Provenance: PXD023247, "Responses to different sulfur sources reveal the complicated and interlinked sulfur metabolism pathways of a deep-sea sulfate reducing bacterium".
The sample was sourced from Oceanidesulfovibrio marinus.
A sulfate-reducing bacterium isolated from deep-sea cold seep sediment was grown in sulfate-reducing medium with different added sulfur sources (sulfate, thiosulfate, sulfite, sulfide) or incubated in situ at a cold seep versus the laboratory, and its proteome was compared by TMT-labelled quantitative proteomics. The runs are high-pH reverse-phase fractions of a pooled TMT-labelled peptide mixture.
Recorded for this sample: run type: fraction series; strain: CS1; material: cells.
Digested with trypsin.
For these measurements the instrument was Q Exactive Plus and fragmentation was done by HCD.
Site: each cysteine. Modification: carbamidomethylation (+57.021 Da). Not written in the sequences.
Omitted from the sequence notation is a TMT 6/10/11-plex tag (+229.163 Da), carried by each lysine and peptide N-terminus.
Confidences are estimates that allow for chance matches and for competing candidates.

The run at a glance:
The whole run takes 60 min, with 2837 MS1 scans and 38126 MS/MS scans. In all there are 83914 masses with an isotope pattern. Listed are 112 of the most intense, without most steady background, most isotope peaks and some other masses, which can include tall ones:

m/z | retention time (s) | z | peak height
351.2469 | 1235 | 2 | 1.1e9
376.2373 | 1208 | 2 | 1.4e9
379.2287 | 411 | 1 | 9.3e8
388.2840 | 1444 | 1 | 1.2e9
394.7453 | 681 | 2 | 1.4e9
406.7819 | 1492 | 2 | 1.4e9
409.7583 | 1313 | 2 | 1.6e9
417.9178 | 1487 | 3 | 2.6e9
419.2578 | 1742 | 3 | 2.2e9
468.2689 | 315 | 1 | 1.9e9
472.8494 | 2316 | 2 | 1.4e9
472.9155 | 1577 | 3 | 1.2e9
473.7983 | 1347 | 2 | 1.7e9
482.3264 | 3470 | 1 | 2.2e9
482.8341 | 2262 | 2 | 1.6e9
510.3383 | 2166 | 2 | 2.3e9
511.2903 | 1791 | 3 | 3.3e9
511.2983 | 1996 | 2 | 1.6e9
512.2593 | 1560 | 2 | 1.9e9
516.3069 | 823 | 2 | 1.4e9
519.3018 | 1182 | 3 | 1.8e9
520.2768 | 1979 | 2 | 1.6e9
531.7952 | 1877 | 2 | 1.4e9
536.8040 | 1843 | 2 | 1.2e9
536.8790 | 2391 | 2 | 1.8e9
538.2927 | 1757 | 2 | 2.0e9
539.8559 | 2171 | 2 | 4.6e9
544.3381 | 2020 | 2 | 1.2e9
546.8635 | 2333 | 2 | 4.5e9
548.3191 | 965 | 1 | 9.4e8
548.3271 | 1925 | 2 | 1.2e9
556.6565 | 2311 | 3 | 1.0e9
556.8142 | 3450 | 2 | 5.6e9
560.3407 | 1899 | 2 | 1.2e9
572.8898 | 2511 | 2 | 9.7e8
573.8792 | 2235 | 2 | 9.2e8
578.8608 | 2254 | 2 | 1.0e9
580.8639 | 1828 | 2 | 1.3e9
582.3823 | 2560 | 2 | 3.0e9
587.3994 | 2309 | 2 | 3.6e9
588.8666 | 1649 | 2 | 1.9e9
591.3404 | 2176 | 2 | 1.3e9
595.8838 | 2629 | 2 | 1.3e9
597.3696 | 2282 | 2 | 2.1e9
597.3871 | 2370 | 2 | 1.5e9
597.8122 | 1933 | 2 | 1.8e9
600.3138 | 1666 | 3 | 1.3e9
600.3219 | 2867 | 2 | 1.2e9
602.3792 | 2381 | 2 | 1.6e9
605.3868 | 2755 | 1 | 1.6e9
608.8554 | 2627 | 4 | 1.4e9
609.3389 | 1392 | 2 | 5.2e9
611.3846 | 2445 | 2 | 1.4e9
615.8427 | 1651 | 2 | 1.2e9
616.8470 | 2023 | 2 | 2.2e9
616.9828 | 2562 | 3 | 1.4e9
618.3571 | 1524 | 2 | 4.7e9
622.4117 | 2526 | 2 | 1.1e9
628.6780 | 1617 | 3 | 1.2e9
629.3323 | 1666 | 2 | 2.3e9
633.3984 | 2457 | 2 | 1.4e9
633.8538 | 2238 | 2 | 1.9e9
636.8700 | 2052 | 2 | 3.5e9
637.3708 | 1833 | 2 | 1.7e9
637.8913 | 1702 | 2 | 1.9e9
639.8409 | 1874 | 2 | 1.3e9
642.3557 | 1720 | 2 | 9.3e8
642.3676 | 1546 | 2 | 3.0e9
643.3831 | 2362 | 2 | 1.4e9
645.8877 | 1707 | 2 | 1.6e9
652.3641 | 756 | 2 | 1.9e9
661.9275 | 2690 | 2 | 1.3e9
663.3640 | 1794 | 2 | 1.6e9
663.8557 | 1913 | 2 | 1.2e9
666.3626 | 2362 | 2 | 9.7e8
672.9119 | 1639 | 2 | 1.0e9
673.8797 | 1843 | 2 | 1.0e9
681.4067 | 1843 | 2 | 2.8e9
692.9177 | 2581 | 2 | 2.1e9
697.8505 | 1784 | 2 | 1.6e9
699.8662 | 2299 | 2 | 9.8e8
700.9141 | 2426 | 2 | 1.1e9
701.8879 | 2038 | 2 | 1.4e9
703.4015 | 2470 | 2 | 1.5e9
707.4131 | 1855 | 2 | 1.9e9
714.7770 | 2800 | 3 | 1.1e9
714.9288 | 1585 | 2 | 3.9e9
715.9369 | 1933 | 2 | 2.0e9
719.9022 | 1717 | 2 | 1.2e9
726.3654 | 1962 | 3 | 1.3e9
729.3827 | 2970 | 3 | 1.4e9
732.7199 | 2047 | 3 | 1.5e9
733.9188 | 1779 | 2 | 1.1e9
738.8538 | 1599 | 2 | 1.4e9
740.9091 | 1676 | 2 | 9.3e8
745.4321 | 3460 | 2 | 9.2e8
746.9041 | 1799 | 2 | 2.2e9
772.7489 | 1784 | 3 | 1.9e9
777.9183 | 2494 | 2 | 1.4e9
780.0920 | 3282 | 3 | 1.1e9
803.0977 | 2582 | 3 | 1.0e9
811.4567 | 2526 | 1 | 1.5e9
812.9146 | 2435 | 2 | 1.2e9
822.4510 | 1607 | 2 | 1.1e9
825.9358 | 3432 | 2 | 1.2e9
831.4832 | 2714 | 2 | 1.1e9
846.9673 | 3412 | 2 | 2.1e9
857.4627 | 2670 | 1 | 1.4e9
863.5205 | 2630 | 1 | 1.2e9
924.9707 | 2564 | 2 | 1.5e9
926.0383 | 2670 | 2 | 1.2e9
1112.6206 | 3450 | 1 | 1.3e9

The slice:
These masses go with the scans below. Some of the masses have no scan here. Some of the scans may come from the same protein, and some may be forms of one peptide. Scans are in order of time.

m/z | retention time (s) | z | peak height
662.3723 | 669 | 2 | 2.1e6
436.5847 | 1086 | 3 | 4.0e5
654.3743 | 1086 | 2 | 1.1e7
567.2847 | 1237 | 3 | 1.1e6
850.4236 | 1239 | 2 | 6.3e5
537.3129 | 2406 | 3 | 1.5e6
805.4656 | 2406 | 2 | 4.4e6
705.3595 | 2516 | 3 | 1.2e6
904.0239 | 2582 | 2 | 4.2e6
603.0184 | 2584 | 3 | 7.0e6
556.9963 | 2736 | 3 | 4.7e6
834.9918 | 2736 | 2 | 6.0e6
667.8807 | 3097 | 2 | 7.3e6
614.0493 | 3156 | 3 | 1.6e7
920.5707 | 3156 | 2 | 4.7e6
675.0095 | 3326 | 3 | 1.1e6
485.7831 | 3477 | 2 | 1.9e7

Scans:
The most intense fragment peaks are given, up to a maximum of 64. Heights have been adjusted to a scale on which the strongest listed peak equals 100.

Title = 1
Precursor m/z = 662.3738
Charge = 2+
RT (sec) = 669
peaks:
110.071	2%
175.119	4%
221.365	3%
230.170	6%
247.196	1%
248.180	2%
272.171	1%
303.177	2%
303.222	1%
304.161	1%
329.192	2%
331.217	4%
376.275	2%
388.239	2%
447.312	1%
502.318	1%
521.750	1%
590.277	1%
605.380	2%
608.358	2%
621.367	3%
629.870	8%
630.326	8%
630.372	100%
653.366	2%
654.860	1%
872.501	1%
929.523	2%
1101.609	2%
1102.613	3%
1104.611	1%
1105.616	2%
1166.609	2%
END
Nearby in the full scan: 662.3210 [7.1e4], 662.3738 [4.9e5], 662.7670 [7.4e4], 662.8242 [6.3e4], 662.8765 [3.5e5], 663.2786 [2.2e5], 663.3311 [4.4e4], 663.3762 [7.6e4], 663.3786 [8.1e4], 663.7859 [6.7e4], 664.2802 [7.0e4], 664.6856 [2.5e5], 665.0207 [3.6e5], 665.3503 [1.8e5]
Hits:
1. TGPSM[Oxidation]GTAK 0.90
Protein: Mechanosensitive ion channel family protein (E8L03_19340, A0ABX6NMJ6)
Annotation: 230.170 [tag ion] | 303.222 [a1] | 331.217 [b1] | 376.275 [y1] | 388.239 [b2] | 447.312 [y2] | 605.380 [y4] | 630.372 [prec-CH4SO^2] | 653.366 [prec-H2O^2] | 872.501 [y7-CH4SO] | 929.523 [y8-CH4SO]

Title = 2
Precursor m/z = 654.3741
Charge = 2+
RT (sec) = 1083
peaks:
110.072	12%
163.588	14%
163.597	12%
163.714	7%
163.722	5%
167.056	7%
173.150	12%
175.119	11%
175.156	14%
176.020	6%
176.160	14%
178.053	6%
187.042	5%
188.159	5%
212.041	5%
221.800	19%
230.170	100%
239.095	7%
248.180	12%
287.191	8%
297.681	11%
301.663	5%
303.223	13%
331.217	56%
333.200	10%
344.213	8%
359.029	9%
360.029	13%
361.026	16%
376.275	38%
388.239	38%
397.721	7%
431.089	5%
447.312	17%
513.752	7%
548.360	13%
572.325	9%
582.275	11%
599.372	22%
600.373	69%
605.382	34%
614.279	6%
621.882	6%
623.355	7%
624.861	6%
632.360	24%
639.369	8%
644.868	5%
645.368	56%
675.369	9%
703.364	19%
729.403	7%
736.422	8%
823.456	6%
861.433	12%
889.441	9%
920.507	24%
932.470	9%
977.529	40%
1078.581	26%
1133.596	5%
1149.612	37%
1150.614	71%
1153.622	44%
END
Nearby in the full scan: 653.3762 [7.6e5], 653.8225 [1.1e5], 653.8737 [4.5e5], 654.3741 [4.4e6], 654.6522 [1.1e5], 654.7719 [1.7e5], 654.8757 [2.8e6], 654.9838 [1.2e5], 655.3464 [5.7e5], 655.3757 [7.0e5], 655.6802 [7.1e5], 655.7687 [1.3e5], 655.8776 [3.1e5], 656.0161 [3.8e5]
Compared with scan 1, the neutral mass is about 16.00 Da lighter. Recurring here: that scan's b1, b2, y1, y2 and y4.
Hits:
1. TGPSMGTAK 0.99
Protein: Mechanosensitive ion channel family protein (E8L03_19340, A0ABX6NMJ6)
Annotation: 230.170 [tag ion] | 303.223 [a1] | 331.217 [b1] | 376.275 [y1] | 388.239 [b2] | 447.312 [y2] | 548.360 [y3] | 572.325 [b4] | 605.382 [y4] | 645.368 [prec-H2O^2] | 675.369 [a5] | 703.364 [b5] | 736.422 [y5] | 823.456 [y6] | 861.433 [b7] | 920.507 [y7] | 932.470 [b8] | 977.529 [y8]

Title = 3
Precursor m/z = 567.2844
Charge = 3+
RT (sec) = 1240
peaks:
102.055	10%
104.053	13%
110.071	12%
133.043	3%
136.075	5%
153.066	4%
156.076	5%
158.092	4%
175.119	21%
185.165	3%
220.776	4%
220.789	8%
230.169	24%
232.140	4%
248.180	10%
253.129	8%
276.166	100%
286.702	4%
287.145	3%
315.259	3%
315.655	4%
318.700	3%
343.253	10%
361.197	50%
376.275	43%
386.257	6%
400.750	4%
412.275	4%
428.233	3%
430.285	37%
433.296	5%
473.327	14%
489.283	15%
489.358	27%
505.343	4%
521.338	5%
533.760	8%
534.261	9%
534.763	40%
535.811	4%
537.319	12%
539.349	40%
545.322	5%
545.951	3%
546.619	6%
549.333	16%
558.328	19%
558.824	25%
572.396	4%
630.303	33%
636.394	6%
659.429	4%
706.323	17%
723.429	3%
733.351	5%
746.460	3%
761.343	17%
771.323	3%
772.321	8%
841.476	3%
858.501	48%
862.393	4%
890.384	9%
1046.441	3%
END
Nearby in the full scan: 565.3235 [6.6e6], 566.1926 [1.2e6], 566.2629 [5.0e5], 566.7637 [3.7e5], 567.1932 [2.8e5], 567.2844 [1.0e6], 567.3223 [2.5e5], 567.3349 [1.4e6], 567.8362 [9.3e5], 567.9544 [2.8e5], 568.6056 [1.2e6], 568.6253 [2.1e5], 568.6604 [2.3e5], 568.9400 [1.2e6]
Hits:
1. DGGGGGMESSM[Oxidation]LK 0.99
Protein: Curli production assembly/transport component CsgG (E8L03_15730, A0ABX6NI27)
Annotation: 102.055 [imm. E] | 104.053 [imm. M] | 230.169 [tag ion] | 286.702 [y3-CH4SO^2] | 318.700 [y3^2] | 376.275 [y1] | 489.358 [y2] | 545.951 [prec-CH4SO^3] | 572.396 [y3-CH4SO] | 630.303 [b6] | 636.394 [y3] | 659.429 [y4-CH4SO] | 723.429 [y4] | 733.351 [a7] | 746.460 [y5-CH4SO] | 761.343 [b7] | 862.393 [a8] | 890.384 [b8] | 1046.441 [b10-H2O]

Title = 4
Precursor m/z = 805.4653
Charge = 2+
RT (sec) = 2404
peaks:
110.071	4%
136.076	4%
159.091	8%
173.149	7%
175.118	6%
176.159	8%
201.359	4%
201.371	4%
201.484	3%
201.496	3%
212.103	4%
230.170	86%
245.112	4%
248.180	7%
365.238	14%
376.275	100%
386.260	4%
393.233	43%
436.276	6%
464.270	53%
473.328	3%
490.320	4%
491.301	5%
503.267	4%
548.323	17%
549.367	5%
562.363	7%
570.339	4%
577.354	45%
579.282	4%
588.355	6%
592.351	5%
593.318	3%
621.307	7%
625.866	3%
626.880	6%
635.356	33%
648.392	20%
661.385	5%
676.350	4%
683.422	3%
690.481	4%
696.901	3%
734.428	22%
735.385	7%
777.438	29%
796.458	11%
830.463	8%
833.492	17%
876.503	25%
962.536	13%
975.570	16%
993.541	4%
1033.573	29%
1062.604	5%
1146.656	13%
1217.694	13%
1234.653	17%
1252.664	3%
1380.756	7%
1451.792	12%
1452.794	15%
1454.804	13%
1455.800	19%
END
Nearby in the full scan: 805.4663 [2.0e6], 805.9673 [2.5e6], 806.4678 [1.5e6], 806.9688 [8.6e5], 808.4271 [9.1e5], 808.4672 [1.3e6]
Hits:
1. YAIAEVVSGDK 0.99
Protein: Curli production assembly/transport component CsgG (E8L03_15730, A0ABX6NI27)
Annotation: 136.076 [imm. Y] | 230.170 [tag ion] | 365.238 [a1] | 376.275 [y1] | 393.233 [b1] | 436.276 [a2] | 464.270 [b2] | 491.301 [y2] | 548.323 [y3] | 577.354 [b3] | 635.356 [y4] | 648.392 [b4] | 734.428 [y5] | 777.438 [b5] | 796.458 [prec-H2O^2] | 833.492 [y6] | 876.503 [b6] | 962.536 [y7] | 975.570 [b7] | 1033.573 [y8] | 1062.604 [b8] | 1146.656 [y9] | 1217.694 [y10] | 1234.653 [b10]

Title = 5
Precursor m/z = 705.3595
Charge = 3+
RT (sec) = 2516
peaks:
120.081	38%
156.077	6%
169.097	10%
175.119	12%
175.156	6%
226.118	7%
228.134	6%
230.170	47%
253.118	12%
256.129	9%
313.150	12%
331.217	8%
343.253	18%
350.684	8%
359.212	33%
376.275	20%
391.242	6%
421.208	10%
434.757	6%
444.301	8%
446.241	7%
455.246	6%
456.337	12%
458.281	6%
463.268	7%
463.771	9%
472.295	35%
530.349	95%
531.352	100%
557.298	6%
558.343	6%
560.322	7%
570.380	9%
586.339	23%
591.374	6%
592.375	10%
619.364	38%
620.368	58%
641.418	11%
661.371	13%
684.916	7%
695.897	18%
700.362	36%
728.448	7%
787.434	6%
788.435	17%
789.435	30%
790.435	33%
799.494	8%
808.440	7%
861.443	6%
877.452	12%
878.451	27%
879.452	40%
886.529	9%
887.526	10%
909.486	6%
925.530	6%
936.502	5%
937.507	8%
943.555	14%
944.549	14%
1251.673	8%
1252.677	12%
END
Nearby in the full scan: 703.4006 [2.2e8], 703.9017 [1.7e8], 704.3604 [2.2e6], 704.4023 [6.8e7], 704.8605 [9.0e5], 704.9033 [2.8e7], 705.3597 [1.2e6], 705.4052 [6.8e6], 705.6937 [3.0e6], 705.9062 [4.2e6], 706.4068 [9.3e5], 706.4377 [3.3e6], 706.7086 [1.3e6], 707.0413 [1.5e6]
Hits:
1. TTGATFTFDGSVPIGEER 0.90
Protein: AsmA family protein (E8L03_09140, A0ABX6NFT6)
Annotation: 120.081 [imm. F] | 175.119 [y1] | 230.170 [tag ion] | 331.217 [b1] | 350.684 [y6^2] | 560.322 [b4] | 661.371 [b5] | 700.362 [y6] | 790.435 [b6-H2O] | 808.440 [b6] | 909.486 [b7]

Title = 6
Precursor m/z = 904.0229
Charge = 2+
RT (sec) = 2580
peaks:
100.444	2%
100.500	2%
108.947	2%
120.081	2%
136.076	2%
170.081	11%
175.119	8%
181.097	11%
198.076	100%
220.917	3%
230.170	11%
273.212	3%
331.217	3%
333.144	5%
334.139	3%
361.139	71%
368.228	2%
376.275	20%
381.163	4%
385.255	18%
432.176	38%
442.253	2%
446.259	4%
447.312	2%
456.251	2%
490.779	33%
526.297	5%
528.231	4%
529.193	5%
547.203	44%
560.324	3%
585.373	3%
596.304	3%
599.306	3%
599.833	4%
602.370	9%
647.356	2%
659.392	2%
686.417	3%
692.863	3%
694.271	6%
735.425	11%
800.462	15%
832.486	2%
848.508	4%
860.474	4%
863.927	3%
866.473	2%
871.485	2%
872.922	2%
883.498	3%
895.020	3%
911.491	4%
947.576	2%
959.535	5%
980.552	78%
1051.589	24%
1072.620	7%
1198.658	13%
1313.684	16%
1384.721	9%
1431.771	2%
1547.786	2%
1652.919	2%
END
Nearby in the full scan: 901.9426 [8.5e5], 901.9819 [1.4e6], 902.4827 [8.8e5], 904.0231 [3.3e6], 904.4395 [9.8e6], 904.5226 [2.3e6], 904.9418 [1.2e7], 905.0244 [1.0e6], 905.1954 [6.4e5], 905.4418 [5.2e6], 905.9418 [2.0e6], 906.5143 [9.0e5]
Hits:
1. TTQSGGVVLPFDK 0.90
Protein: Curli production assembly/transport component CsgG (E8L03_15730, A0ABX6NI27)
Annotation: 120.081 [imm. F] | 230.170 [tag ion] | 331.217 [b1] | 376.275 [y1] | 560.324 [b3] | 647.356 [b4] | 735.425 [y4] | 848.508 [y5] | 860.474 [b7] | 895.020 [prec-H2O^2] | 947.576 [y6] | 959.535 [b8] | 1072.620 [b9] | 1431.771 [b12]

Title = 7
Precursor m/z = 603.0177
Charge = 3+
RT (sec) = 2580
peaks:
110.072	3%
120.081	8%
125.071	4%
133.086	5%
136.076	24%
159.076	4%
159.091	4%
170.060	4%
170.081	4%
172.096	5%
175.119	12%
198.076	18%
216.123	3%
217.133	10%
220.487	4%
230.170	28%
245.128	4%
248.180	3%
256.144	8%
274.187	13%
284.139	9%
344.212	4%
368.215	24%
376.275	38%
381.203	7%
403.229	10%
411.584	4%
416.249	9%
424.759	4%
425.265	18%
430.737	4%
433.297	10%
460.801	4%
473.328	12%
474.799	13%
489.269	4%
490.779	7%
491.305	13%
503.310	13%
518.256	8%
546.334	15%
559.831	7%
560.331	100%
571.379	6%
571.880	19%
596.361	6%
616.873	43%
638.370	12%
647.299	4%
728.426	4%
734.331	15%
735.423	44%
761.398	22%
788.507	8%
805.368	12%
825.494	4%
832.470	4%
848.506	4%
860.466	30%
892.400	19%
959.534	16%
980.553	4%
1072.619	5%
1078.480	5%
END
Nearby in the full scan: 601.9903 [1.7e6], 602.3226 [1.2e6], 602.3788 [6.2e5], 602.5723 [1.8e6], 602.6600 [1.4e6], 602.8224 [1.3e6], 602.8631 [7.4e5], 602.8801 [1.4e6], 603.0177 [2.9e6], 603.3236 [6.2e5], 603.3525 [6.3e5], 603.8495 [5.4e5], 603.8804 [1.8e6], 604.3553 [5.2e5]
Same neutral mass as scan 6, at another charge and at about the same time. Recurring here: scan 6's b7, b8, b9, y1, y4 and y5.
Hits:
1. TTQSGGVVLPFDK 0.99
Protein: Curli production assembly/transport component CsgG (E8L03_15730, A0ABX6NI27)
Annotation: 120.081 [imm. F] | 217.133 [int PF-CO] | 230.170 [tag ion] | 245.128 [int PF] | 368.215 [y4^2] | 376.275 [y1] | 424.759 [y5^2] | 491.305 [y2] | 638.370 [y3] | 735.423 [y4] | 761.398 [b6] | 832.470 [a7] | 848.506 [y5] | 860.466 [b7] | 959.534 [b8] | 1072.619 [b9]

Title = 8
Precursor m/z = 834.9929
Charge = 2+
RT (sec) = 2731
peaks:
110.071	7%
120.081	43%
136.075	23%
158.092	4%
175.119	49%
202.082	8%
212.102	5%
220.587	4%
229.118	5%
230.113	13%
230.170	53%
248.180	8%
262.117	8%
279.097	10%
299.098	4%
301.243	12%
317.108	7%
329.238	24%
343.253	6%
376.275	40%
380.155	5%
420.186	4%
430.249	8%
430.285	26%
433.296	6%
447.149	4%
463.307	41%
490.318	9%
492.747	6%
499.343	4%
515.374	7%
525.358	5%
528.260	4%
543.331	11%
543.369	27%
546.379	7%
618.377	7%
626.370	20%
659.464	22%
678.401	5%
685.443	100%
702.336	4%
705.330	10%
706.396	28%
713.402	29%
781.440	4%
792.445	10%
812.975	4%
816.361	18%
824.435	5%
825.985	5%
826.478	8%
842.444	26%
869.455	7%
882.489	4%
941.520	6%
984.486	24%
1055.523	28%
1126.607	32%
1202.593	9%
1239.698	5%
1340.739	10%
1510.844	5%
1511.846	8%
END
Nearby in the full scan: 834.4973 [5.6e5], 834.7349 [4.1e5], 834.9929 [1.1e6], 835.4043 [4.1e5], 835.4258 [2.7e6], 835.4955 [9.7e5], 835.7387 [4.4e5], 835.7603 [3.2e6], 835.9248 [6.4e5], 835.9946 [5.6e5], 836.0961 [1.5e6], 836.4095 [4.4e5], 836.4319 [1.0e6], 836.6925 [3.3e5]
Hits:
1. VTLPFTYQNK 0.99
Protein: Mechanosensitive ion channel family protein (E8L03_19340, A0ABX6NMJ6)
Annotation: 120.081 [imm. F] | 136.075 [imm. Y] | 230.170 [tag ion] | 301.243 [a1] | 329.238 [b1] | 376.275 [y1] | 430.285 [b2] | 490.318 [y2] | 515.374 [a3] | 525.358 [b3-H2O] | 543.369 [b3] | 618.377 [y3] | 781.440 [y4] | 825.985 [prec-H2O^2] | 826.478 [prec-NH3^2] | 882.489 [y5] | 1126.607 [y7] | 1239.698 [y8] | 1340.739 [y9]

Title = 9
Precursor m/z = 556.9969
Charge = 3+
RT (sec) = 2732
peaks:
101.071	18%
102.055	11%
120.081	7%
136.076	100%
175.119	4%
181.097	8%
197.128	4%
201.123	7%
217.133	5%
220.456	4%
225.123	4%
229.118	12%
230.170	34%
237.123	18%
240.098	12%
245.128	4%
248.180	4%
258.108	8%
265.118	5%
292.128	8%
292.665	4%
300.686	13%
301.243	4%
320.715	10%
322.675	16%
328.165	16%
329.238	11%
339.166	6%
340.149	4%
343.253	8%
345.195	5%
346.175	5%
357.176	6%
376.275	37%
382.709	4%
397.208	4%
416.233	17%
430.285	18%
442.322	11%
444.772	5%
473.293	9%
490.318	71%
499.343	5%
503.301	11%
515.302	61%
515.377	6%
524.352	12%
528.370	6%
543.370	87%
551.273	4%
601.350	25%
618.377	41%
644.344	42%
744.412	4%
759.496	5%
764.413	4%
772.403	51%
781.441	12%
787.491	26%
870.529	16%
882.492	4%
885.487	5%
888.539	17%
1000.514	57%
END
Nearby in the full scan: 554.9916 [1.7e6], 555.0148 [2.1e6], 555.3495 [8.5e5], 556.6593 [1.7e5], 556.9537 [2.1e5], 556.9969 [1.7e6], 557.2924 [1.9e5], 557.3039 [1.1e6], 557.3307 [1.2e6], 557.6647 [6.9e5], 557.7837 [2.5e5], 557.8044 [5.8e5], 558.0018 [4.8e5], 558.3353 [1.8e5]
The same neutral mass as scan 8, in a different charge state and at about the same time. The peaks in common include that scan's b1, b2, b3, y1, y2, y3, y4 and y5.
Hits:
1. VTLPFTYQNK 0.99
Protein: Mechanosensitive ion channel family protein (E8L03_19340, A0ABX6NMJ6)
Annotation: 101.071 [imm. Q] | 120.081 [imm. F] | 136.076 [imm. Y] | 217.133 [int PF-CO] | 230.170 [tag ion] | 237.123 [int TY-CO] | 245.128 [int PF] | 265.118 [int TY] | 292.128 [int YQ] | 301.243 [a1] | 328.165 [int PFT-H2O] | 329.238 [b1] | 346.175 [int PFT] | 376.275 [y1] | 382.709 [y4-NH3^2] | 430.285 [b2] | 473.293 [y2-NH3] | 490.318 [y2] | 515.377 [a3] | 543.370 [b3] | 601.350 [y3-NH3] | 618.377 [y3] | 759.496 [a5] | 764.413 [y4-NH3] | 781.441 [y4] | 787.491 [b5] | 870.529 [b6-H2O] | 882.492 [y5] | 888.539 [b6]

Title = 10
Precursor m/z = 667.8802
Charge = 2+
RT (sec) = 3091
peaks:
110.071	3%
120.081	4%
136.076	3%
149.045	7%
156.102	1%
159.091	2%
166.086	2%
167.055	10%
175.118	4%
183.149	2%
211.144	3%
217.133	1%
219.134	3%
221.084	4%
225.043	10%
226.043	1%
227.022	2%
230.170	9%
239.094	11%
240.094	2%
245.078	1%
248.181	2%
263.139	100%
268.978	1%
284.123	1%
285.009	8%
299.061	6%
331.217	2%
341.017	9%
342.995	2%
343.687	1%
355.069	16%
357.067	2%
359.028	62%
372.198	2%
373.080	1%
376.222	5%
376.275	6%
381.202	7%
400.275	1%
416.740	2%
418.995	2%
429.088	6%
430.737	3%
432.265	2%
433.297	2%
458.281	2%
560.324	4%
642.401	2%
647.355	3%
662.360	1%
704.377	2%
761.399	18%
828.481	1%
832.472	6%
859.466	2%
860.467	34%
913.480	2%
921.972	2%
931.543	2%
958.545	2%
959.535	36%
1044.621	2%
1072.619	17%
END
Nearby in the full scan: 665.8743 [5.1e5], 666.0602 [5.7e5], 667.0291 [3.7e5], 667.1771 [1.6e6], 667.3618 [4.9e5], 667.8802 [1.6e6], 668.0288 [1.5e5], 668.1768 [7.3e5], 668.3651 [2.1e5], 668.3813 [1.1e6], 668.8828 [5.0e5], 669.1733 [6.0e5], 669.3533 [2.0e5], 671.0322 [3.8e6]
Relative to scan 6, the neutral mass is about 472.29 Da lighter. Recurring here: that scan's b1, b3, b4, b7, b8 and b9. Moved by the same mass: that scan's y4 to 263.139 (y2 here), y5 to 376.222 (y3 here).
Hits:
1. TTQSGGVVLPF 0.99
Protein: Curli production assembly/transport component CsgG (E8L03_15730, A0ABX6NI27)
Annotation: 120.081 [imm. F] | 166.086 [y1] | 183.149 [int LP-CO] | 211.144 [int LP] | 230.170 [tag ion] | 263.139 [y2] | 331.217 [b1] | 376.222 [y3] | 432.265 [b2] | 560.324 [b3] | 647.355 [b4] | 704.377 [b5] | 761.399 [b6] | 832.472 [a7] | 860.467 [b7] | 931.543 [a8] | 959.535 [b8] | 1044.621 [a9] | 1072.619 [b9]

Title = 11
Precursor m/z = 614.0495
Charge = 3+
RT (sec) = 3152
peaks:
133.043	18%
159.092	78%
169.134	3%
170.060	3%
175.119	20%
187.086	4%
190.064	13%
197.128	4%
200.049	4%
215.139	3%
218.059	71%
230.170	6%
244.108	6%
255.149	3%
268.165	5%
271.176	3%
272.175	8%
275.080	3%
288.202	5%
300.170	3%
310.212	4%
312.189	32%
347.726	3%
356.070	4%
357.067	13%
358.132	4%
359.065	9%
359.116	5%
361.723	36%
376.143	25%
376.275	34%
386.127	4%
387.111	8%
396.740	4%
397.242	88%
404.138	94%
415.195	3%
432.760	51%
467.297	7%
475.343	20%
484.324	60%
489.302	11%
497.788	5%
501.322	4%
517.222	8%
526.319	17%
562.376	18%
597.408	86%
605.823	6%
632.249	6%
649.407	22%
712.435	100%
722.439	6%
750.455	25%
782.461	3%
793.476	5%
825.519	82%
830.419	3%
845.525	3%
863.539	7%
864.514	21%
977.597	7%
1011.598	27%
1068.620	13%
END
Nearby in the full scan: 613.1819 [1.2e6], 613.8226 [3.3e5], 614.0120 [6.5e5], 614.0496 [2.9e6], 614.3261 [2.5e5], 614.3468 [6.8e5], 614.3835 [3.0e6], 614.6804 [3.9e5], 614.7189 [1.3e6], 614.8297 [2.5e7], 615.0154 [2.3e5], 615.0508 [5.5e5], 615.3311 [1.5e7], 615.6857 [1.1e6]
Hits:
1. GAPAPVAALLTSSVK 0.90
Protein: NADH-quinone oxidoreductase subunit N (nuoN, A0ABX6NHK7)
Annotation: 230.170 [tag ion] | 376.275 [y1] | 475.343 [y2] | 526.319 [b4] | 562.376 [y3] | 649.407 [y4] | 722.439 [b6] | 750.455 [y5] | 793.476 [b7] | 845.525 [y6-H2O] | 863.539 [y6] | 864.514 [b8] | 977.597 [b9]

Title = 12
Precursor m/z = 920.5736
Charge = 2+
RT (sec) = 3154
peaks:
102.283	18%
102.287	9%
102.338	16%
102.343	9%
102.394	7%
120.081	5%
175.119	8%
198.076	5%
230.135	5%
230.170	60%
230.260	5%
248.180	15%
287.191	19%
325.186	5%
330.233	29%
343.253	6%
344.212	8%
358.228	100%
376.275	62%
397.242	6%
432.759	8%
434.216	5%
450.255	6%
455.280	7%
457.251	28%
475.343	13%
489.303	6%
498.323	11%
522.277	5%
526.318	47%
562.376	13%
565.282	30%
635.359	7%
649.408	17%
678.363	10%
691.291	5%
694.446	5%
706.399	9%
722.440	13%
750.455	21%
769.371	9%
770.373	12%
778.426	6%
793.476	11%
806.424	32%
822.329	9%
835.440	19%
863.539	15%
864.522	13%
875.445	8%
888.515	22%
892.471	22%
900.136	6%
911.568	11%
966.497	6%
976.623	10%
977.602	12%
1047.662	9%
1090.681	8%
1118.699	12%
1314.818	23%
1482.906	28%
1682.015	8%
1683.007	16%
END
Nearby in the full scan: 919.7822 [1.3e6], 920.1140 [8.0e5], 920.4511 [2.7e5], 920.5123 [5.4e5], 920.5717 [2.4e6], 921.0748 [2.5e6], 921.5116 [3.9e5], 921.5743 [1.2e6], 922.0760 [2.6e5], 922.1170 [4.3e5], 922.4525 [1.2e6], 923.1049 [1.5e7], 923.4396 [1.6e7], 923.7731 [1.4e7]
The same neutral mass as scan 11, at another charge and at about the same time. The peaks in common include scan 11's b8, b9, y1, y2, y3, y4, y5 and y6.
Hits:
1. GAPAPVAALLTSSVK 0.99
Protein: NADH-quinone oxidoreductase subunit N (nuoN, A0ABX6NHK7)
Annotation: 230.170 [tag ion] | 287.191 [b1] | 330.233 [a2] | 358.228 [b2] | 376.275 [y1] | 455.280 [b3] | 475.343 [y2] | 498.323 [a4] | 526.318 [b4] | 562.376 [y3] | 649.408 [y4] | 694.446 [a6] | 722.440 [b6] | 750.455 [y5] | 793.476 [b7] | 863.539 [y6] | 864.522 [b8] | 911.568 [prec-H2O^2] | 976.623 [y7] | 977.602 [b9] | 1047.662 [y8] | 1090.681 [b10] | 1118.699 [y9] | 1314.818 [y11] | 1482.906 [y13]

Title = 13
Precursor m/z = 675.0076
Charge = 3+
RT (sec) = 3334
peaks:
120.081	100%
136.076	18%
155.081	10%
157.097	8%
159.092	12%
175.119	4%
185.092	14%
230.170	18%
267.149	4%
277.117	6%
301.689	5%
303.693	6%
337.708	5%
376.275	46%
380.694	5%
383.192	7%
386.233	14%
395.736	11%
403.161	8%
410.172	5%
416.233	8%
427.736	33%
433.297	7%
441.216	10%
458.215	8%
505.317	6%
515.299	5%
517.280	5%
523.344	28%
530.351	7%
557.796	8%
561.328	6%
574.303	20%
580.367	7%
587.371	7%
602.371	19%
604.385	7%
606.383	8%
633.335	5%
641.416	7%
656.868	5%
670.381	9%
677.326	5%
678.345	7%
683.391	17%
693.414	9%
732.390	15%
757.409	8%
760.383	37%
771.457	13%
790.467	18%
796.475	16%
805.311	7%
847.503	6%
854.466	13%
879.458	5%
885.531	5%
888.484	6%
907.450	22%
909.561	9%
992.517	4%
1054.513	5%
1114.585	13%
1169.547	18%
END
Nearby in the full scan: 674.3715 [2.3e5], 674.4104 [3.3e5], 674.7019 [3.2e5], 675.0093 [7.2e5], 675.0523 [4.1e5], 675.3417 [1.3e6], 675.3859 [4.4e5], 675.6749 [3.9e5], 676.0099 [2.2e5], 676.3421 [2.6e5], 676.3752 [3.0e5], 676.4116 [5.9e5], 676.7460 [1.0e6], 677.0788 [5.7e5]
Hits:
1. ADTGWFFDPSM[Oxidation]FK 0.99
Protein: Mechanosensitive ion channel family protein (E8L03_19340, A0ABX6NMJ6)
Annotation: 120.081 [imm. F] | 157.097 [int PS-CO] | 159.092 [imm. W] | 185.092 [int PS] | 230.170 [tag ion] | 376.275 [y1] | 395.736 [y5-CH4SO^2] | 410.172 [int FFD] | 416.233 [b2] | 427.736 [y5^2] | 517.280 [b3] | 523.344 [y2] | 574.303 [b4] | 606.383 [y3-CH4SO] | 670.381 [y3] | 693.414 [y4-CH4SO] | 732.390 [a5] | 757.409 [y4] | 760.383 [b5] | 790.467 [y5-CH4SO] | 854.466 [y5] | 879.458 [a6] | 907.450 [b6] | 1054.513 [b7] | 1169.547 [b8]
Looks chimeric with: GDLPALLPGLDVAVNSSR, 3+, precursor 675.05. Ions: 175.119 [y1] | 515.299 [b3] | 633.335 [y6] | 683.391 [b5] | 796.475 [b6] | 909.561 [b7] | 1114.585 [y11]

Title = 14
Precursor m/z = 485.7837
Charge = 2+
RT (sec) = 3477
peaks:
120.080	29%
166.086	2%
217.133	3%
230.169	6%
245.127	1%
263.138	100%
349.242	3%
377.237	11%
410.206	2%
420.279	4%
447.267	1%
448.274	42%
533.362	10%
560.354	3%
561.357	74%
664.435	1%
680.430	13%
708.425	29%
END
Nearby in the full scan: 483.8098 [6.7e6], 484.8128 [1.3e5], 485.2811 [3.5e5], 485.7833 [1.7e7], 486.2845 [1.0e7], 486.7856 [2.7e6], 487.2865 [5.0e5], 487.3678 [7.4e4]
Hits: unassigned

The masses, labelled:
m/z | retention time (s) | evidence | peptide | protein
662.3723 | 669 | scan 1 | TGPSM[Oxidation]GTAK | Mechanosensitive ion channel family protein (A0ABX6NMJ6)
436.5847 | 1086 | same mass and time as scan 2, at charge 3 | TGPSMGTAK | Mechanosensitive ion channel family protein (A0ABX6NMJ6)
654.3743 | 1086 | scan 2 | TGPSMGTAK | Mechanosensitive ion channel family protein (A0ABX6NMJ6)
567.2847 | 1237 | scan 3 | DGGGGGMESSM[Oxidation]LK | Curli production assembly/transport component CsgG (A0ABX6NI27)
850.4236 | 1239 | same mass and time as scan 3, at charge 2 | DGGGGGMESSM[Oxidation]LK | Curli production assembly/transport component CsgG (A0ABX6NI27)
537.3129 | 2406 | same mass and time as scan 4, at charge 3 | YAIAEVVSGDK | Curli production assembly/transport component CsgG (A0ABX6NI27)
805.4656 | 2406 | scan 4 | YAIAEVVSGDK | Curli production assembly/transport component CsgG (A0ABX6NI27)
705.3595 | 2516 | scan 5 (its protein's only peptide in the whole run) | TTGATFTFDGSVPIGEER | AsmA family protein (A0ABX6NFT6) (rests on one peptide)
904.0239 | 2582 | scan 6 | TTQSGGVVLPFDK | Curli production assembly/transport component CsgG (A0ABX6NI27)
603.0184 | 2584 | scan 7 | TTQSGGVVLPFDK | Curli production assembly/transport component CsgG (A0ABX6NI27)
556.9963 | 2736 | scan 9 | VTLPFTYQNK | Mechanosensitive ion channel family protein (A0ABX6NMJ6)
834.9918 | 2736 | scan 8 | VTLPFTYQNK | Mechanosensitive ion channel family protein (A0ABX6NMJ6)
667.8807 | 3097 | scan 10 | TTQSGGVVLPF | Curli production assembly/transport component CsgG (A0ABX6NI27)
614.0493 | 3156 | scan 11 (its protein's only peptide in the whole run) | GAPAPVAALLTSSVK | nuoN (rests on one peptide)
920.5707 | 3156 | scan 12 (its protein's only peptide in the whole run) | GAPAPVAALLTSSVK | nuoN (rests on one peptide)
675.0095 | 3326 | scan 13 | ADTGWFFDPSM[Oxidation]FK | Mechanosensitive ion channel family protein (A0ABX6NMJ6)
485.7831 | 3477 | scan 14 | unlabelled | -

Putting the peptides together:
- Scans 1, 2, 8, 9 and 13: 3 peptides of Mechanosensitive ion channel family protein (E8L03_19340, A0ABX6NMJ6). These scans cover residues 120-129, 138-150 and 685-693 of its 697 residues.
- Scans 3, 4, 6, 7 and 10: 4 peptides of Curli production assembly/transport component CsgG (E8L03_15730, A0ABX6NI27). These scans cover residues 278-290, 369-379 and 411-423 of its 424 residues.